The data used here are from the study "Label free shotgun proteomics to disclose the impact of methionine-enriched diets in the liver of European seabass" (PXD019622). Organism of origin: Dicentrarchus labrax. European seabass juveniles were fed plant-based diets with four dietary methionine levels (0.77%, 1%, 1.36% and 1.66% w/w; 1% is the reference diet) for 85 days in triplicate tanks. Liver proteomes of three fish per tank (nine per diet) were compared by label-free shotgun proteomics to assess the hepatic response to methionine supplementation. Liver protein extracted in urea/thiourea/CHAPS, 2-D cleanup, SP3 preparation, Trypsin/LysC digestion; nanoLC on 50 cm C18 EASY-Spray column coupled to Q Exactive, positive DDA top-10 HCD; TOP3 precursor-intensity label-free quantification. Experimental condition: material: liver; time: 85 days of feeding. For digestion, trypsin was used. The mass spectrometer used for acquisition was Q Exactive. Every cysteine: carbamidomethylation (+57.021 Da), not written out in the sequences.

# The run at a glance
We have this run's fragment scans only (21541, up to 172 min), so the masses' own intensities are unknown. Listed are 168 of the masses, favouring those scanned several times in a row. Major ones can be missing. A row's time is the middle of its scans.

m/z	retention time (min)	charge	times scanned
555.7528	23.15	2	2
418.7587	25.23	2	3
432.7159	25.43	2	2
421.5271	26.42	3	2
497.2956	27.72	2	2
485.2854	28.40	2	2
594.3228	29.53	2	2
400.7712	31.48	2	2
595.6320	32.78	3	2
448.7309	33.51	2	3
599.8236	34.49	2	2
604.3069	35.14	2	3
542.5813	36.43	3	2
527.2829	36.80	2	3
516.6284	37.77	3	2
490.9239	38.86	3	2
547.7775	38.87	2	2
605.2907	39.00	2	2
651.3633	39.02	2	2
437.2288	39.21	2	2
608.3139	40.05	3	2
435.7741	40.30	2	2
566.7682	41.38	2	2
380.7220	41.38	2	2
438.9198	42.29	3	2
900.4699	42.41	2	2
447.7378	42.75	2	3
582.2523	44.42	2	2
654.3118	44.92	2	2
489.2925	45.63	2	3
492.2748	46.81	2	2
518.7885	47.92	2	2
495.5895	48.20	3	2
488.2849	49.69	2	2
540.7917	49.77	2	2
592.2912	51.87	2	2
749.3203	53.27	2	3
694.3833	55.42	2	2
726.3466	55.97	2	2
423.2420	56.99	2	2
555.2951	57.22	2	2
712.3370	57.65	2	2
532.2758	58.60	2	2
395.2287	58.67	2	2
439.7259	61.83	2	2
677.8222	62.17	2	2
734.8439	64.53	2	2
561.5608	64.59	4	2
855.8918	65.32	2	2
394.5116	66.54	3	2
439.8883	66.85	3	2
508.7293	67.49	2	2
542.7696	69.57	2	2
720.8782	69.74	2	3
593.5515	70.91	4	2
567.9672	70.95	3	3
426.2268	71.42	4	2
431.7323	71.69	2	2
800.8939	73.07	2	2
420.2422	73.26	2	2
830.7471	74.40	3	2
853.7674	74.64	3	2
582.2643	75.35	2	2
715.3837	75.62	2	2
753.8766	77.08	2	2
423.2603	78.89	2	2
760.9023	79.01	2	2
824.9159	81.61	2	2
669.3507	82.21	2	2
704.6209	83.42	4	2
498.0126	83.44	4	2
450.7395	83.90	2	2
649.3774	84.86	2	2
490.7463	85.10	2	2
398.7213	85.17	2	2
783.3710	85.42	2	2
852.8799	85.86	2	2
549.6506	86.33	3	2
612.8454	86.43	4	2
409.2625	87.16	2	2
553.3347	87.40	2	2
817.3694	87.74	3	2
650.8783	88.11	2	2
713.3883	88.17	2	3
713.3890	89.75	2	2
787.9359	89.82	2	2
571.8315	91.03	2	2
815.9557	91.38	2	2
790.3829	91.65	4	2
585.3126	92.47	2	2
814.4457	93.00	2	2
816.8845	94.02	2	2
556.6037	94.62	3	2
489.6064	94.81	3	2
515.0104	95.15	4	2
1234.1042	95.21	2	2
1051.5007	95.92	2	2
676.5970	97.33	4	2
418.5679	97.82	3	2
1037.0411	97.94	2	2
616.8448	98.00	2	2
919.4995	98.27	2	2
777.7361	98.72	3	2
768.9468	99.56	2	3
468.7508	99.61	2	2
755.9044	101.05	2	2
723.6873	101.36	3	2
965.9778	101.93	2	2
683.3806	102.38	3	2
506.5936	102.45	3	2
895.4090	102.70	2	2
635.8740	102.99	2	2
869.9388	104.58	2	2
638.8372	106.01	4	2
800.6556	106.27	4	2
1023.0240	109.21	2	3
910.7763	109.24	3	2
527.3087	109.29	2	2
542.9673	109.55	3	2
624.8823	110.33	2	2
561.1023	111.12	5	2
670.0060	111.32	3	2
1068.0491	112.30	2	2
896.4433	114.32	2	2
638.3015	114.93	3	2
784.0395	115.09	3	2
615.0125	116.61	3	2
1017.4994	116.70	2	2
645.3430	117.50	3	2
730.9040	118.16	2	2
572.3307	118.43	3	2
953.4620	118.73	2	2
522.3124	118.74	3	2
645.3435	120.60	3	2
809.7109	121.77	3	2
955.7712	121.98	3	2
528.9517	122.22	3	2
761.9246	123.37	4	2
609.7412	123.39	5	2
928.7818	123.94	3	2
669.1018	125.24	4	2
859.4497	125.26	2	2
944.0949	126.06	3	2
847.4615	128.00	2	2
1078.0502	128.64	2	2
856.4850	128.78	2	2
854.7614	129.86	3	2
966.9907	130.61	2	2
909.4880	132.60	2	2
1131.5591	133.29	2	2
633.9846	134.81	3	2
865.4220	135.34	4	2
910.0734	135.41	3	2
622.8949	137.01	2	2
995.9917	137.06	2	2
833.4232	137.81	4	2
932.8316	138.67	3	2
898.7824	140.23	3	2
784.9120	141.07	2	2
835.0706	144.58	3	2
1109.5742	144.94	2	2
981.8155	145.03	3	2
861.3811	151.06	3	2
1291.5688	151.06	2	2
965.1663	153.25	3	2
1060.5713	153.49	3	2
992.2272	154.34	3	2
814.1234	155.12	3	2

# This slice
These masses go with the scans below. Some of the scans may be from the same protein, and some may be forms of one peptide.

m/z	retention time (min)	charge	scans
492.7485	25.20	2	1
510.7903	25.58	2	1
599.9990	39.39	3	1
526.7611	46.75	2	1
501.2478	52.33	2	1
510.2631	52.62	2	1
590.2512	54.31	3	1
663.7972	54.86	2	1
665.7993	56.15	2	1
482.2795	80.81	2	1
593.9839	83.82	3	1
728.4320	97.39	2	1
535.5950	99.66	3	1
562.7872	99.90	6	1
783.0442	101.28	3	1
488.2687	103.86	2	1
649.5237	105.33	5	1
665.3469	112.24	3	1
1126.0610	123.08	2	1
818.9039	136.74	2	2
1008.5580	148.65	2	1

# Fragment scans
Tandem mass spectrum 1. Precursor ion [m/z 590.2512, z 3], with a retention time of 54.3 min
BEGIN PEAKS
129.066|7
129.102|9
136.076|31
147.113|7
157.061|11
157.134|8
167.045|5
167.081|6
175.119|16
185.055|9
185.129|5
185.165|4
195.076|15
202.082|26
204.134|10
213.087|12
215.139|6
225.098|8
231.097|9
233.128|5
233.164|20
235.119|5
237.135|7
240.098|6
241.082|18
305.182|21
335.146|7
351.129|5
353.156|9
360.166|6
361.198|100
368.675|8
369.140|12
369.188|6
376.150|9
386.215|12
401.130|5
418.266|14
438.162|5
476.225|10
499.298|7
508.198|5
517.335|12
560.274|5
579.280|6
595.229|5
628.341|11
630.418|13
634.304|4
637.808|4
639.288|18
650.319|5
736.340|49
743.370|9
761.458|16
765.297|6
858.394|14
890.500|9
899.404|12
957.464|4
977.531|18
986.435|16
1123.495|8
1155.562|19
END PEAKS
Proposed peptide: EEQCVHSYPYDWR
Confidence in the match: 99%
Peak assignments: y1 +R = 175.12 | y2 +W = 361.20 | y3 +D = 476.23 | y4 +Y = 639.29 | y5 +P = 736.34 | y5++ = 368.68 | y6 +Y = 899.40 | y7 +S = 986.44 | y8 +H = 1123.50 | b2-H2O = 241.08 | b3-H2O = 369.14 | b6-H2O = 765.30 | b8-H2O++ = 508.20 | a2 = 231.10 | int HS = 225.10 | int VH = 237.14 | int PYD = 376.15 | imm Y = 136.08

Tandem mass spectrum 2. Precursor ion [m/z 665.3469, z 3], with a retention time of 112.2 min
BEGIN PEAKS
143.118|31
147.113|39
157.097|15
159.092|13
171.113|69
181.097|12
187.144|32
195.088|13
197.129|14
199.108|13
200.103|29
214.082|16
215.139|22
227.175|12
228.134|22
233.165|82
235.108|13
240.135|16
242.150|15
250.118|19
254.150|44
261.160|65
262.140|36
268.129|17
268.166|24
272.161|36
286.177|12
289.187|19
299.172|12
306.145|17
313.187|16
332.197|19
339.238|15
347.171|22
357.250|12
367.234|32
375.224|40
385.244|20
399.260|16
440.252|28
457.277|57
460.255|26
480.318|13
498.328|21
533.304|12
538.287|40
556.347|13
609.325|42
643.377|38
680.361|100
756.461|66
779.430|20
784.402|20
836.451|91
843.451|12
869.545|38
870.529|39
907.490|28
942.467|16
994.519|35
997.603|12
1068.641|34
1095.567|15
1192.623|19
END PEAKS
Proposed peptide: VATLLGCSPTSAGVAAYLDK
Confidence in the match: 99%
Peak assignments: y1 +K = 147.11 | y2 +D = 262.14 | y3 +L = 375.22 | y4 +Y = 538.29 | y5 +A = 609.33 | y6 +A = 680.36 | y7 +V = 779.43 | y8 +G = 836.45 | y9 +A = 907.49 | y10 +S = 994.52 | y11 +T = 1095.57 | y12 +P = 1192.62 | b2 +VA = 171.11 | b3 +T = 272.16 | b4 +L = 385.24 | b5 +L = 498.33 | b3-H2O = 254.15 | b4-H2O = 367.23 | b5-H2O = 480.32 | b8-H2O = 784.40 | a2 = 143.12 | a4 = 357.25 | int GV = 157.10 | int PT-H2O = 181.10 | int TL-CO = 187.14 | int TL-H2O = 197.13 | int PT = 199.11 | int TL = 215.14 | int LL = 227.18 | int AGV = 228.13 | int AY = 235.11 | int VAA = 242.15 | int ATL-H2O = 268.17 | int ATL = 286.18 | int AGVA = 299.17 | int AAY = 306.15 | int ATLL = 399.26

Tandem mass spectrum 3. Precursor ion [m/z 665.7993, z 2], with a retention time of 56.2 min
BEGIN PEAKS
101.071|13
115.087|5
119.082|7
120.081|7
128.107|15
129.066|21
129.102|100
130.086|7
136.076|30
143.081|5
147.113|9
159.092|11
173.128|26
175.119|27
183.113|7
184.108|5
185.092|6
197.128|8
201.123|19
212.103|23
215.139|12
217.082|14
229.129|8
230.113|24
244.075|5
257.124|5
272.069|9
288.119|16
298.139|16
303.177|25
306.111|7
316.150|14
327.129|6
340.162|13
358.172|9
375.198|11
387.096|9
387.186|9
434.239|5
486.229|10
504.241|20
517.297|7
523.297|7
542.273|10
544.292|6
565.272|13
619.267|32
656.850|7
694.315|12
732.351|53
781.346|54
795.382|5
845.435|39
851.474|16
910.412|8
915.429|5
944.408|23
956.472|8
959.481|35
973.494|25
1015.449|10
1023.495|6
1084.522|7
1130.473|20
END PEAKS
Proposed peptide: VTDAYSEFDAGR
Confidence in the match: 99%
Peak assignments: y1 +R = 175.12 | y3 +AG = 303.18 | y5 +FD = 565.27 | y6 +E = 694.32 | y7 +S = 781.35 | y8 +Y = 944.41 | y9 +A = 1015.45 | y10 +D = 1130.47 | b2 +VT = 201.12 | b3 +D = 316.15 | b4 +A = 387.19 | b2-H2O = 183.11 | b3-H2O = 298.14 | b6-H2O = 619.27 | a2 = 173.13 | int TDA = 288.12 | imm F = 120.08 | imm Y = 136.08
Looks chimeric with: GATQQILDEAER (2+, m/z 665.83): b2 = 129.07 | b3 = 230.11 | b4 = 358.17 | y3 = 375.20 | b5 = 486.23 | y4 = 504.24 | y6 = 732.35 | y7 = 845.44 | b9 = 956.47 | y8 = 973.49

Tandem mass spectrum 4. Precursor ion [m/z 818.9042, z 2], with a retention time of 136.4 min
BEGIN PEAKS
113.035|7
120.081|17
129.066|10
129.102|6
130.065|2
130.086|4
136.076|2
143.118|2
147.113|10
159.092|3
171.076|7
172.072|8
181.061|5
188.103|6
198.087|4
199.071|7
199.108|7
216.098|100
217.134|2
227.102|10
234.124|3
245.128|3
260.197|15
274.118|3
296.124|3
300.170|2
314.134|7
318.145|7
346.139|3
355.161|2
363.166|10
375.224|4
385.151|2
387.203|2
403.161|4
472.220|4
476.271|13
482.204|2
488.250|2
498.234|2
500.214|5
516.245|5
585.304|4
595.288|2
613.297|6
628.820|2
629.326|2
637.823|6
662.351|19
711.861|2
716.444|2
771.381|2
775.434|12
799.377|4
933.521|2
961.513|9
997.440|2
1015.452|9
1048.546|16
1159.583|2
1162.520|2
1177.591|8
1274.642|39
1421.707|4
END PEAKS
Proposed peptide: none found

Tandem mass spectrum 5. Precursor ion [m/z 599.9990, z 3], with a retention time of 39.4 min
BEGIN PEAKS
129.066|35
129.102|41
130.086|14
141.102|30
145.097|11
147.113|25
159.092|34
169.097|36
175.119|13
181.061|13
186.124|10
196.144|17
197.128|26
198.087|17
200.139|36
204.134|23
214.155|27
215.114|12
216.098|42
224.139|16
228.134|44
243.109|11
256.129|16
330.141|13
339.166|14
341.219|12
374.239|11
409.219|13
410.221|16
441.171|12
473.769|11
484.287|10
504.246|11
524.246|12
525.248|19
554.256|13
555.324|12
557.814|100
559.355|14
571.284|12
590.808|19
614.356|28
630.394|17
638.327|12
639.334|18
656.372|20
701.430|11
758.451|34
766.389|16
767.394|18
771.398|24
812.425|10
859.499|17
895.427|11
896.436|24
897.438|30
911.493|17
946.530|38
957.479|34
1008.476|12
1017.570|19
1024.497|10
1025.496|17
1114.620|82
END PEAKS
Proposed peptide: not identified

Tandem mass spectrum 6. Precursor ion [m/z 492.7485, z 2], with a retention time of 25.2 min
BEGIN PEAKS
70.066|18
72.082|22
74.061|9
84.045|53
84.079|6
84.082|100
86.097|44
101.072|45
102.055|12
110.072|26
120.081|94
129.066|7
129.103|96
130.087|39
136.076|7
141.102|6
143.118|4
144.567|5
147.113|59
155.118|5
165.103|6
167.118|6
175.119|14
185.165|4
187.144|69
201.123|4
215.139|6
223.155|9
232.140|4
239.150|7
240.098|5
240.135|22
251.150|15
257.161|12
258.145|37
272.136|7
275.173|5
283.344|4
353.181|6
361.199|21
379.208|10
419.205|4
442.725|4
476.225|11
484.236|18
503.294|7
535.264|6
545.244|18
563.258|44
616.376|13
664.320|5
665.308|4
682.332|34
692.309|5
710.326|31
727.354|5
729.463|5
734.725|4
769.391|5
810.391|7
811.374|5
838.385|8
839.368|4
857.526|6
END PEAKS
Proposed peptide: RDFGSFQK
Confidence in the match: 99%
Peak assignments: y1 +K = 147.11 | y2 +Q = 275.17 | b2 +RD = 272.14 | b3 +F = 419.21 | b4 +G = 476.23 | b5 +S = 563.26 | b6 +F = 710.33 | b7 +Q = 838.39 | y1-H2O = 129.10 | y1-NH3 = 130.09 | y2-H2O = 257.16 | y2-NH3 = 258.15 | b5-H2O = 545.24 | b6-H2O = 692.31 | a5 = 535.26 | a6 = 682.33 | a7 = 810.39 | precursor-NH3++ = 484.24 | imm Q-NH3 = 84.05 | imm K-NH3 = 84.08 | imm Q = 101.07 | imm F = 120.08

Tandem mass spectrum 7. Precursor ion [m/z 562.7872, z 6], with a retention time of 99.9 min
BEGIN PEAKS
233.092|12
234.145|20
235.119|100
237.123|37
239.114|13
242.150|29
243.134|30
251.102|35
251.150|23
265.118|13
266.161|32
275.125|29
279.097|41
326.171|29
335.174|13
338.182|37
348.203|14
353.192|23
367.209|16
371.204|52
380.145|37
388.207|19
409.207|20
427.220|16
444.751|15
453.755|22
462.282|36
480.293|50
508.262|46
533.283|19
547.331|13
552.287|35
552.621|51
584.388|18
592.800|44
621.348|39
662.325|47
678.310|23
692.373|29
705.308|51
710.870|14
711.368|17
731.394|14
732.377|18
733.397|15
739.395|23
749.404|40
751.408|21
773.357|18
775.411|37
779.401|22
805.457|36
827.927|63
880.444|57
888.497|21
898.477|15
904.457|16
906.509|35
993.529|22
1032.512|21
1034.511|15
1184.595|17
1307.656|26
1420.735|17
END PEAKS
Proposed peptide: KHTLPDLTYDYGALEPHINAEIMQLHHSK
Confidence in the match: 99%
Peak assignments: y2 +SK = 234.15 | y3 +H = 371.20 | y4 +H = 508.26 | y5 +L = 621.35 | y6 +Q = 749.40 | y7 +M = 880.44 | y8 +I = 993.53 | y11 +NAE = 1307.66 | y12 +I = 1420.74 | y12++ = 710.87 | y13++ +H = 779.40 | y14++ +P = 827.93 | y14+++ = 552.29 | b2 +KH = 266.16 | b3 +T = 367.21 | b4 +L = 480.29 | b6 +PD = 692.37 | b7 +L = 805.46 | b8 +T = 906.51 | b8++ = 453.76 | b10 +YD = 1184.60 | b10++ = 592.80 | y3-H2O = 353.19 | y6-H2O = 731.39 | y6-NH3 = 732.38 | b4-H2O = 462.28 | b8-H2O = 888.50 | b8-H2O++ = 444.75 | int PH = 235.12 | int TY-CO = 237.12 | int HT = 239.11 | int QL = 242.15 | int LE = 243.13 | int YD-CO = 251.10 | int HI = 251.15 | int TY = 265.12 | int HH = 275.13 | int YD = 279.10 | int LPD = 326.17 | int PHI = 348.20 | int TYD = 380.15 | int LHH = 388.21 | int TLPD = 427.22 | int PHINA = 533.28 | int PHINAE = 662.33 | int PDLTYD = 705.31 | y14+++ 13C = 552.62 | y12++ 13C = 711.37

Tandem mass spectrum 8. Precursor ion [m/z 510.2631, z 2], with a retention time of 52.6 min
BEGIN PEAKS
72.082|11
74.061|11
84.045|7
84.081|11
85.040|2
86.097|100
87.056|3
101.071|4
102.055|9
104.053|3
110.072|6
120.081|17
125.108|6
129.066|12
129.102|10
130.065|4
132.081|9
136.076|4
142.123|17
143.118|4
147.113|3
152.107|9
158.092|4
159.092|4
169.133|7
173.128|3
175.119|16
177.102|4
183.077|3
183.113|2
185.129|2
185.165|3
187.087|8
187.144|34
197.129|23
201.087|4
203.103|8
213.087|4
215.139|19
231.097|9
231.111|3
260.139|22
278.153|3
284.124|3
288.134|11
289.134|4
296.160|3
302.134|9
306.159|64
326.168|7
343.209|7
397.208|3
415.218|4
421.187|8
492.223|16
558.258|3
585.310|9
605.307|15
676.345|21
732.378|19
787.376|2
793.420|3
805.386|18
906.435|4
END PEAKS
Proposed peptide: LTEALADMR
Confidence in the match: 99%
Peak assignments: y1 +R = 175.12 | y2 +M = 306.16 | y3 +D = 421.19 | y4 +A = 492.22 | y5 +L = 605.31 | y6 +A = 676.35 | y7 +E = 805.39 | y8 +T = 906.44 | b2 +LT = 215.14 | b4 +EA = 415.22 | y1-NH3 = 158.09 | y2-NH3 = 289.13 | y7-H2O = 787.38 | b2-H2O = 197.13 | b3-H2O = 326.17 | b4-H2O = 397.21 | a2 = 187.14 | int EA-H2O = 183.08 | int AL = 185.13 | int EA = 201.09 | int TE-CO = 203.10 | int TE-H2O = 213.09 | int TE = 231.10 | int TEA-H2O = 284.12 | int TEA = 302.13 | imm T = 74.06 | imm E-H2O = 84.05 | imm L/I = 86.10 | imm E = 102.06 | imm M = 104.05

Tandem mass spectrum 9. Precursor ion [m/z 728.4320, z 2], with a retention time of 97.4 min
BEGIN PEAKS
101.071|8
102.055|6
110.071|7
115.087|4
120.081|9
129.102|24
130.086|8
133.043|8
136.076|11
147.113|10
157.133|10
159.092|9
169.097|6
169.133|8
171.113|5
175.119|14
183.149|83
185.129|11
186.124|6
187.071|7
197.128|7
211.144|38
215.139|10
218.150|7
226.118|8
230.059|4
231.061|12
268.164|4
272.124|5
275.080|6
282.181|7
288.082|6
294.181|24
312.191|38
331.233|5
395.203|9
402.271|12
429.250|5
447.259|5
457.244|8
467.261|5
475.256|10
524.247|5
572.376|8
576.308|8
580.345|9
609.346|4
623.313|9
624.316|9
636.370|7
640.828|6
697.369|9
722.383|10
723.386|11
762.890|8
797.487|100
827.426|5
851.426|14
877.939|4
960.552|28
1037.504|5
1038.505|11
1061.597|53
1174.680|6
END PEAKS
Proposed peptide: LAPITYPQGLALAK
Confidence in the match: 99%
Peak assignments: y1 +K = 147.11 | y2 +A = 218.15 | y3 +L = 331.23 | y4 +A = 402.27 | y6 +GL = 572.38 | y8 +PQ = 797.49 | y9 +Y = 960.55 | y10 +T = 1061.60 | y11 +I = 1174.68 | y12++ +P = 636.37 | b2 +LA = 185.13 | b3 +P = 282.18 | y1-H2O = 129.10 | y1-NH3 = 130.09 | a2 = 157.13 | int PIT-H2O = 294.18 | int PIT = 312.19 | int PQGLA = 467.26 | int PITY = 475.26 | int PQGLAL = 580.35 | imm Q = 101.07 | imm Y = 136.08

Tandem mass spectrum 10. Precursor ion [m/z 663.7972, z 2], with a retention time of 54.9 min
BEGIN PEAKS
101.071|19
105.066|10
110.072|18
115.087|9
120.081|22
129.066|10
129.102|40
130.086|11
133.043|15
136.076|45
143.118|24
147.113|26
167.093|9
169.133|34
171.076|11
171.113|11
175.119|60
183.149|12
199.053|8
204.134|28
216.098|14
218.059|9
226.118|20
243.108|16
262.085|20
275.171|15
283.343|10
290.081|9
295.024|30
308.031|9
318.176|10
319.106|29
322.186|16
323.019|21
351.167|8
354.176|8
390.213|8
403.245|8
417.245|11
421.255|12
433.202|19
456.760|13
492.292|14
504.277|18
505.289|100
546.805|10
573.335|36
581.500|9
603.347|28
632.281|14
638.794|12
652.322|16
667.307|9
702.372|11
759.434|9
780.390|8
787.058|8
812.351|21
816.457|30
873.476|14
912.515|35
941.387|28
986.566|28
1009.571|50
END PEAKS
Proposed peptide: GLSQECCAVFR
Confidence in the match: 99%
Peak assignments: y1 +R = 175.12 | y2 +F = 322.19 | y3 +V = 421.26 | y4 +A = 492.29 | y5 +C = 652.32 | y6 +C = 812.35 | y7 +E = 941.39 | b2 +GL = 171.11 | y3-H2O = 403.25 | a2 = 143.12 | imm Q = 101.07 | imm F = 120.08 | imm C(cam) = 133.04

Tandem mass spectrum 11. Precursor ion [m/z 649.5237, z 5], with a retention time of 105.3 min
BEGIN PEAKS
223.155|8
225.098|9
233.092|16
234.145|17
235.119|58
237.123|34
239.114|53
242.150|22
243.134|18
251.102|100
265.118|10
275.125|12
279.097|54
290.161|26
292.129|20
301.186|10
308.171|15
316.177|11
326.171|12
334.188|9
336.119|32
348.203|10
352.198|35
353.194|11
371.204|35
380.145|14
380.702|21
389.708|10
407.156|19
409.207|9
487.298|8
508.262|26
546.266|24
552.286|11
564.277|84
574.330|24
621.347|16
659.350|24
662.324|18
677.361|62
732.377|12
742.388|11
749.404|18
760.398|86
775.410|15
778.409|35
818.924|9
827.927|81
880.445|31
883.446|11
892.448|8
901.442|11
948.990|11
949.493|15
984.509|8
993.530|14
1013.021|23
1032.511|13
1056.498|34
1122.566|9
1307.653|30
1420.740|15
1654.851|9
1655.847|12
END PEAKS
Relative to scan 7, this peptide measures about 128.10 Da lighter. Shared peaks include scan 7's y5, y6, y7, y8, y11, y12, y14++ and y14+++. Shifted by that mass: that scan's b3 to 239.11 (b2 here), b4 to 352.20 (b3 here), b6 to 564.28 (b5 here), b7 to 677.36 (b6 here), b8 to 778.41 (b7 here).
Proposed peptide: HTLPDLTYDYGALEPHINAEIMQLHHSK
Confidence in the match: 99%
Peak assignments: y2 +SK = 234.15 | y3 +H = 371.20 | y4 +H = 508.26 | y5 +L = 621.35 | y6 +Q = 749.40 | y7 +M = 880.45 | y8 +I = 993.53 | y9 +E = 1122.57 | y11 +NA = 1307.65 | y12 +I = 1420.74 | y14 +PH = 1654.85 | y14++ = 827.93 | y14+++ = 552.29 | y15++ +E = 892.45 | y16++ +L = 948.99 | y17++ +A = 984.51 | y18++ +G = 1013.02 | b2 +HT = 239.11 | b3 +L = 352.20 | b5 +PD = 564.28 | b6 +L = 677.36 | b7 +T = 778.41 | b7++ = 389.71 | b9 +YD = 1056.50 | y3-H2O = 353.19 | y6-NH3 = 732.38 | y14-H2O++ = 818.92 | y15-H2O++ = 883.45 | b3-H2O = 334.19 | b5-H2O = 546.27 | b6-H2O = 659.35 | b7-H2O = 760.40 | b7-H2O++ = 380.70 | int HS = 225.10 | int PH = 235.12 | int TY-CO = 237.12 | int QL = 242.15 | int LE = 243.13 | int YD-CO = 251.10 | int TY = 265.12 | int HH = 275.13 | int YD = 279.10 | int YGA = 292.13 | int LPD = 326.17 | int DYG = 336.12 | int PHI = 348.20 | int TYD = 380.15 | int DYGA = 407.16 | int PHINAE = 662.32 | y16++ 13C = 949.49 | y14 13C = 1655.85

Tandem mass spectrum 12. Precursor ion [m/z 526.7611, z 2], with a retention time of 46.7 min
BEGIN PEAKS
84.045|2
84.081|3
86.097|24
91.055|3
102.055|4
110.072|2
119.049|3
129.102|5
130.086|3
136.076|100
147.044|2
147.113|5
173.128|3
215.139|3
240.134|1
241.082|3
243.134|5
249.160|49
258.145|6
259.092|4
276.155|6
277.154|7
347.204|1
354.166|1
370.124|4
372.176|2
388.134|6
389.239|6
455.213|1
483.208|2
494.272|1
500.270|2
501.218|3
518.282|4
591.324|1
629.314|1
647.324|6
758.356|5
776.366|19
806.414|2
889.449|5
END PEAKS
Proposed peptide: YLEEELEK
Confidence in the match: 99%
Peak assignments: y1 +K = 147.11 | y2 +E = 276.16 | y3 +L = 389.24 | y4 +E = 518.28 | y5 +E = 647.32 | y6 +E = 776.37 | y7 +L = 889.45 | b2 +YL = 277.15 | y1-H2O = 129.10 | y1-NH3 = 130.09 | y2-H2O = 258.15 | y4-H2O = 500.27 | y5-H2O = 629.31 | y6-H2O = 758.36 | a2 = 249.16 | int LE-CO = 215.14 | int EE-H2O = 241.08 | int LE = 243.13 | int EE = 259.09 | int LEE-H2O = 354.17 | int EEE-H2O = 370.12 | int LEE = 372.18 | int EEE = 388.13 | int LEEE = 501.22 | imm E-H2O = 84.05 | imm K-NH3 = 84.08 | imm L/I = 86.10 | imm E = 102.06 | imm Y = 136.08

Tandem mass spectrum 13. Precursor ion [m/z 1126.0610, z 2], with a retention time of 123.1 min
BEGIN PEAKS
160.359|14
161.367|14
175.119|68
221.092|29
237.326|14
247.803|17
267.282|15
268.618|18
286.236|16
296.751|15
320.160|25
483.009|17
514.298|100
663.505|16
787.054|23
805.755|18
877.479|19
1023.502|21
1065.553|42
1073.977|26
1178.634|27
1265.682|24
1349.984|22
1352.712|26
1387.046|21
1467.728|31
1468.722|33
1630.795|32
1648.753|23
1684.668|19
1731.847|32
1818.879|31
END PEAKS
Proposed peptide: YGVLSTYDSSLSTYTVPLER
Confidence in the match: 99%
Peak assignments: y1 +R = 175.12 | y4 +PLE = 514.30 | y7 +YTV = 877.48 | y9 +ST = 1065.55 | y10 +L = 1178.63 | y11 +S = 1265.68 | y12 +S = 1352.71 | y13 +D = 1467.73 | y14 +Y = 1630.80 | y15 +T = 1731.85 | y16 +S = 1818.88 | b2 +YG = 221.09 | b3 +V = 320.16 | y13 13C = 1468.72

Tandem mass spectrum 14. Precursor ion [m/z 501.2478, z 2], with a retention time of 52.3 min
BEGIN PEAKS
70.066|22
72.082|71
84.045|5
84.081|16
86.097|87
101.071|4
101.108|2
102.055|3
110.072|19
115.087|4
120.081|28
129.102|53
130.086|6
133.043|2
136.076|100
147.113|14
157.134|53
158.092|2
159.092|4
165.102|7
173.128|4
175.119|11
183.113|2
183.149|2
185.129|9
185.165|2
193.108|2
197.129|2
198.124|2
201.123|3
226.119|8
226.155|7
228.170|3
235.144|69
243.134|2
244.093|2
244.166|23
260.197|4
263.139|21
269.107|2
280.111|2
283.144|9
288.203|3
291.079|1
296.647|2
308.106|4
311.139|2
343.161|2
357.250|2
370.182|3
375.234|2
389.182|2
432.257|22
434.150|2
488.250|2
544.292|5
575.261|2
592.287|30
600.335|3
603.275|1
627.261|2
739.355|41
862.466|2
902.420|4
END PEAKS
Proposed peptide: VYFCGSIR
Confidence in the match: 99%
Peak assignments: y1 +R = 175.12 | y2 +I = 288.20 | y3 +S = 375.23 | y4 +G = 432.26 | y5 +C = 592.29 | y5++ = 296.65 | y6 +F = 739.36 | y6++ = 370.18 | y7 +Y = 902.42 | b2 +VY = 263.14 | b5 +FCG = 627.26 | y1-NH3 = 158.09 | y5-NH3 = 575.26 | a2 = 235.14 | int SI-CO = 173.13 | int SI-H2O = 183.11 | int SI = 201.12 | int FC-CO = 280.11 | int YF-CO = 283.14 | int FC = 308.11 | int YF = 311.14 | imm V = 72.08 | imm L/I = 86.10 | imm F = 120.08 | imm C(cam) = 133.04 | imm Y = 136.08

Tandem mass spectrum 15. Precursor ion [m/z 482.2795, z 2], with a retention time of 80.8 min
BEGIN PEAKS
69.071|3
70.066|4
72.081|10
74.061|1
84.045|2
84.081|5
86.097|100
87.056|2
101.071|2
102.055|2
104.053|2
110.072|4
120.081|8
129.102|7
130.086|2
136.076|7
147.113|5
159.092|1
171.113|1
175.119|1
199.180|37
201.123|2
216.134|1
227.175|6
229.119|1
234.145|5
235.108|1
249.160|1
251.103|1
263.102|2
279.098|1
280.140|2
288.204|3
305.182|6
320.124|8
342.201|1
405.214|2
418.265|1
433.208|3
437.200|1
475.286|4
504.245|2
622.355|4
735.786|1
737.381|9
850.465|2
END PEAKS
Proposed peptide: IIDFGLASK
Confidence in the match: 99%
Peak assignments: y1 +K = 147.11 | y2 +S = 234.15 | y3 +A = 305.18 | y4 +L = 418.27 | y5 +G = 475.29 | y6 +F = 622.36 | y7 +D = 737.38 | y8 +I = 850.47 | b2 +II = 227.18 | b3 +D = 342.20 | y1-H2O = 129.10 | y1-NH3 = 130.09 | y2-H2O = 216.13 | y4-NH3++ = 201.12 | a2 = 199.18 | int GL = 171.11 | int ID = 229.12 | int DF-CO = 235.11 | int DF = 263.10 | int DFG = 320.12 | int IDFG = 433.21 | imm K-NH3 = 84.08 | imm L/I = 86.10 | imm F = 120.08

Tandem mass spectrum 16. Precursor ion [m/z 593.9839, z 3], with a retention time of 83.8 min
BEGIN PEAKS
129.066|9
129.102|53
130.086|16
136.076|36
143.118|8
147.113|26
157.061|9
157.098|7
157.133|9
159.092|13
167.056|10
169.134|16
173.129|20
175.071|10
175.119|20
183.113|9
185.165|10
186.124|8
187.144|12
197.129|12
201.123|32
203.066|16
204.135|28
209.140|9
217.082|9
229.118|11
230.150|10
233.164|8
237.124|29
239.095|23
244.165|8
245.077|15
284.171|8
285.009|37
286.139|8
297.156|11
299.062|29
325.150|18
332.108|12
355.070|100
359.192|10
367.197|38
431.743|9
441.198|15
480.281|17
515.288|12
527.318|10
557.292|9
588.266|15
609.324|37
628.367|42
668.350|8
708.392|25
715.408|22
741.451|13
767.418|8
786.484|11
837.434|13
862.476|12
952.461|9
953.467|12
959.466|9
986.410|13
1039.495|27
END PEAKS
Proposed peptide: no reliable match

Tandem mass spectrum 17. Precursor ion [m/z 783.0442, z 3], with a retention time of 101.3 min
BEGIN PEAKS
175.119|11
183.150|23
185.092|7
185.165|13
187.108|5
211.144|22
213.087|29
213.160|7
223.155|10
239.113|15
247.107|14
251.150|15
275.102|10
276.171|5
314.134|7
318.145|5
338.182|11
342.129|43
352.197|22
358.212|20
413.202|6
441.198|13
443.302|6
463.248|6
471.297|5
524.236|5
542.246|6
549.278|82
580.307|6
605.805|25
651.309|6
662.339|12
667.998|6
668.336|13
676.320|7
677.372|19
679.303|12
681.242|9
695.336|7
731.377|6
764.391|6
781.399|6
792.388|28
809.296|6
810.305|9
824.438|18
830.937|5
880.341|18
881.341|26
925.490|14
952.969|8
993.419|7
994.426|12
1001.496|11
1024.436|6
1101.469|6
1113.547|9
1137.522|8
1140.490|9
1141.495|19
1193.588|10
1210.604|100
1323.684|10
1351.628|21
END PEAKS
Proposed peptide: none found

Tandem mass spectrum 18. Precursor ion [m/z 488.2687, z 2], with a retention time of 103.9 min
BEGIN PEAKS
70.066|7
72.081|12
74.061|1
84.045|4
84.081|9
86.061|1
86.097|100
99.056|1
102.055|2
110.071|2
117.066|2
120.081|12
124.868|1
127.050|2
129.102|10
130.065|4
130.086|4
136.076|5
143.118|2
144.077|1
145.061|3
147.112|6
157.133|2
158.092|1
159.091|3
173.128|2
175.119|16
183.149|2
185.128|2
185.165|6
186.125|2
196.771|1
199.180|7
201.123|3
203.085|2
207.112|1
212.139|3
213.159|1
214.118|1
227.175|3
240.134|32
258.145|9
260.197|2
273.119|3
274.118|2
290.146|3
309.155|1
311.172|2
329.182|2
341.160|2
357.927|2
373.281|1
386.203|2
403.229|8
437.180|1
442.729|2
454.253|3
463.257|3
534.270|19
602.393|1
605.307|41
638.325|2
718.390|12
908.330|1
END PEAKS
Proposed peptide: GSLLAMLDR
Confidence in the match: 99%
Peak assignments: y1 +R = 175.12 | y2 +D = 290.15 | y3 +L = 403.23 | y4 +M = 534.27 | y5 +A = 605.31 | y6 +L = 718.39 | b2 +GS = 145.06 | b3 +L = 258.15 | y1-NH3 = 158.09 | y2-NH3 = 273.12 | y3-NH3 = 386.20 | b2-H2O = 127.05 | b3-H2O = 240.13 | a2 = 117.07 | int LA-CO = 157.13 | int SL-CO = 173.13 | int LA = 185.13 | int LL-CO = 199.18 | int SL = 201.12 | int AM = 203.09 | int LL = 227.18 | imm L/I = 86.10

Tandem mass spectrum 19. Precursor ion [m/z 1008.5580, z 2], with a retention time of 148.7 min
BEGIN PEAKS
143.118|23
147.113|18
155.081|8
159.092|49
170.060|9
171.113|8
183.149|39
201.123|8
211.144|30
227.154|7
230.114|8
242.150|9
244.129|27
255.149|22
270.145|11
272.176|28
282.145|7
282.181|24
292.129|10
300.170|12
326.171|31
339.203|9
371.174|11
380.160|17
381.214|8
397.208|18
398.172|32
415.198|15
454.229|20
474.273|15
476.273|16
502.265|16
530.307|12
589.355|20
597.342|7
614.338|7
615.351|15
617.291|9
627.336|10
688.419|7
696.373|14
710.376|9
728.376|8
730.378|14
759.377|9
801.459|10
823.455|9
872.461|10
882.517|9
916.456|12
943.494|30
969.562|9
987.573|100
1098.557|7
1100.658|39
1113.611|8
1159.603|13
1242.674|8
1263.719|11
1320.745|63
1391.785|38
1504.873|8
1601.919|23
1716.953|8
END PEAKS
Proposed peptide: WLDPLAGYLPTTVLDTLK
Confidence in the match: 99%
Peak assignments: y1 +K = 147.11 | y4 +DTL = 476.27 | y5 +L = 589.36 | y6 +V = 688.42 | y9 +PTT = 987.57 | y10 +L = 1100.66 | y11 +Y = 1263.72 | y12 +G = 1320.75 | y13 +A = 1391.79 | y14 +L = 1504.87 | y15 +P = 1601.92 | y15++ = 801.46 | y16 +D = 1716.95 | b2 +WL = 300.17 | b3 +D = 415.20 | b6 +PLA = 696.37 | b8 +GY = 916.46 | y9-H2O = 969.56 | a2 = 272.18 | int PL-CO = 183.15 | int TV = 201.12 | int PL = 211.14 | int LAG = 242.15 | int PLA = 282.18 | int AGY = 292.13 | int LDP = 326.17 | int PLAG = 339.20 | int DPLA = 397.21 | int PLAGY = 502.27 | int PLAGYL = 615.35 | int PTTVLD = 627.34 | imm W = 159.09

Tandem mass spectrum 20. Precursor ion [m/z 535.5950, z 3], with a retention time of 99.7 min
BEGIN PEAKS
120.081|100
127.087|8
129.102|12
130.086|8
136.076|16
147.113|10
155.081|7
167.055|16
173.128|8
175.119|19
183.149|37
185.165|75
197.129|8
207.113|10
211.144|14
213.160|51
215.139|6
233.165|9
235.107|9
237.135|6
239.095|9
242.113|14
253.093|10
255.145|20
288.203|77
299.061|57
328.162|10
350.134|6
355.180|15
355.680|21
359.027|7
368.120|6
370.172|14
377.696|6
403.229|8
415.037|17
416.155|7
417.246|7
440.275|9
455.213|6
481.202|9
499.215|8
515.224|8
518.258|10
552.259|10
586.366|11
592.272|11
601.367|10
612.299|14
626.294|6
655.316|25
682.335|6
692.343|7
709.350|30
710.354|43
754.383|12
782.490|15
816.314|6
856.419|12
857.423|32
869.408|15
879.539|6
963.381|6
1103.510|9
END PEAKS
Proposed peptide: SGPLFSFDVHDDIR
Confidence in the match: 99%
Peak assignments: y1 +R = 175.12 | y2 +I = 288.20 | y3 +D = 403.23 | y4 +D = 518.26 | y5 +H = 655.32 | y5++ = 328.16 | y6 +V = 754.38 | y6++ = 377.70 | y7 +D = 869.41 | y9 +SF = 1103.51 | y9++ = 552.26 | y11++ +LF = 682.34 | b3 +SGP = 242.11 | int SFD = 350.13 | int HDD = 368.12 | int HDDI = 481.20 | imm F = 120.08

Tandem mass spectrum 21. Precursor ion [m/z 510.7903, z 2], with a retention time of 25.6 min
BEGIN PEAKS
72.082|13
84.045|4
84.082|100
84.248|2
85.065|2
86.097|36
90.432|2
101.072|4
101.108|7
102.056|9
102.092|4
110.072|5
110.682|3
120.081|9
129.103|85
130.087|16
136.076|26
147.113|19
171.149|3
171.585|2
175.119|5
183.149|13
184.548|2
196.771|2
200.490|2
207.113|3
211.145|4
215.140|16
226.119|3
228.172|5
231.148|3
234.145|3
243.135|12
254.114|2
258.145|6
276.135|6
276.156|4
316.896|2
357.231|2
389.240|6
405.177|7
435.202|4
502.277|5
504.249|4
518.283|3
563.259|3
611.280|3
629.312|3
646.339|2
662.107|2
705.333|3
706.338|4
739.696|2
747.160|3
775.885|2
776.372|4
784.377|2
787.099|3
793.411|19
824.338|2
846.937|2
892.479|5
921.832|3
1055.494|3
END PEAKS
Proposed peptide: KVFQELEK
Confidence in the match: 99%
Peak assignments: y1 +K = 147.11 | y2 +E = 276.16 | y3 +L = 389.24 | y4 +E = 518.28 | y5 +Q = 646.34 | y6 +F = 793.41 | y7 +V = 892.48 | b2 +KV = 228.17 | y1-H2O = 129.10 | y1-NH3 = 130.09 | y2-H2O = 258.15 | y5-NH3 = 629.31 | b2-NH3 = 211.15 | b3-H2O = 357.23 | a1 = 101.11 | precursor-NH3++ = 502.28 | int FQE = 405.18 | int VFQE = 504.25 | imm V = 72.08 | imm E-H2O = 84.05 | imm K-NH3 = 84.08 | imm L/I = 86.10 | imm Q = 101.07 | imm E = 102.06 | imm F = 120.08

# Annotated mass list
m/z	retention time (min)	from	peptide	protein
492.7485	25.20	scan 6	RDFGSFQK	sod2
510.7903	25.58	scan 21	KVFQELEK	KYNU
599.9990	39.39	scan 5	no label	-
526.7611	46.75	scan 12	YLEEELEK	KYNU
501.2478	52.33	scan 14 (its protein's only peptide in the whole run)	VYFCGSIR	DNPH1 (rests on one peptide)
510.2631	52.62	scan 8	LTEALADMR	lmnb1
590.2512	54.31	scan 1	EEQCVHSYPYDWR	iars2
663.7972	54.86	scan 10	GLSQECCAVFR	araf
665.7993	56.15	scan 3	VTDAYSEFDAGR	iars2
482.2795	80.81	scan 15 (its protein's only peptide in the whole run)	IIDFGLASK	mylk5 (rests on one peptide)
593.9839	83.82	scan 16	no label	-
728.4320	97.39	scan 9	LAPITYPQGLALAK	a variant or close relative of rac1b
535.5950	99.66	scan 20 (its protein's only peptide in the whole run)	SGPLFSFDVHDDIR	Family with sequence similarity 50 member A (A0A8P4G7A7) (rests on one peptide)
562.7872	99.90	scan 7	KHTLPDLTYDYGALEPHINAEIMQLHHSK	sod2
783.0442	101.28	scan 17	no label	-
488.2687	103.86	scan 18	GSLLAMLDR	iars2
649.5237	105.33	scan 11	HTLPDLTYDYGALEPHINAEIMQLHHSK	sod2
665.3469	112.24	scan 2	VATLLGCSPTSAGVAAYLDK	KYNU
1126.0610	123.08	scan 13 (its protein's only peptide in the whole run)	YGVLSTYDSSLSTYTVPLER	atxn2 (rests on one peptide)
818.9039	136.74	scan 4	no label	-
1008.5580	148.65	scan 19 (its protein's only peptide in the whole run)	WLDPLAGYLPTTVLDTLK	si:dkey-250d21.1 (rests on one peptide)

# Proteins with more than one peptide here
- Scans 1, 3 and 18: 3 peptides of Isoleucine--tRNA ligase, mitochondrial (iars2, A0A8C4GS66). These scans cover residues 456-468, 508-516 and 796-807 of its 1039 residues.
- Scans 2, 12 and 21: 3 peptides of Kynureninase (KYNU, A0A8C4ECR1). These scans cover residues 16-35, 86-93 and 413-420 of its 469 residues.
- Scans 6, 7 and 11: 3 peptides of Superoxide dismutase (sod2, A0A8C4HIM3). These scans cover residues 30-58 and 128-135 of its 227 residues.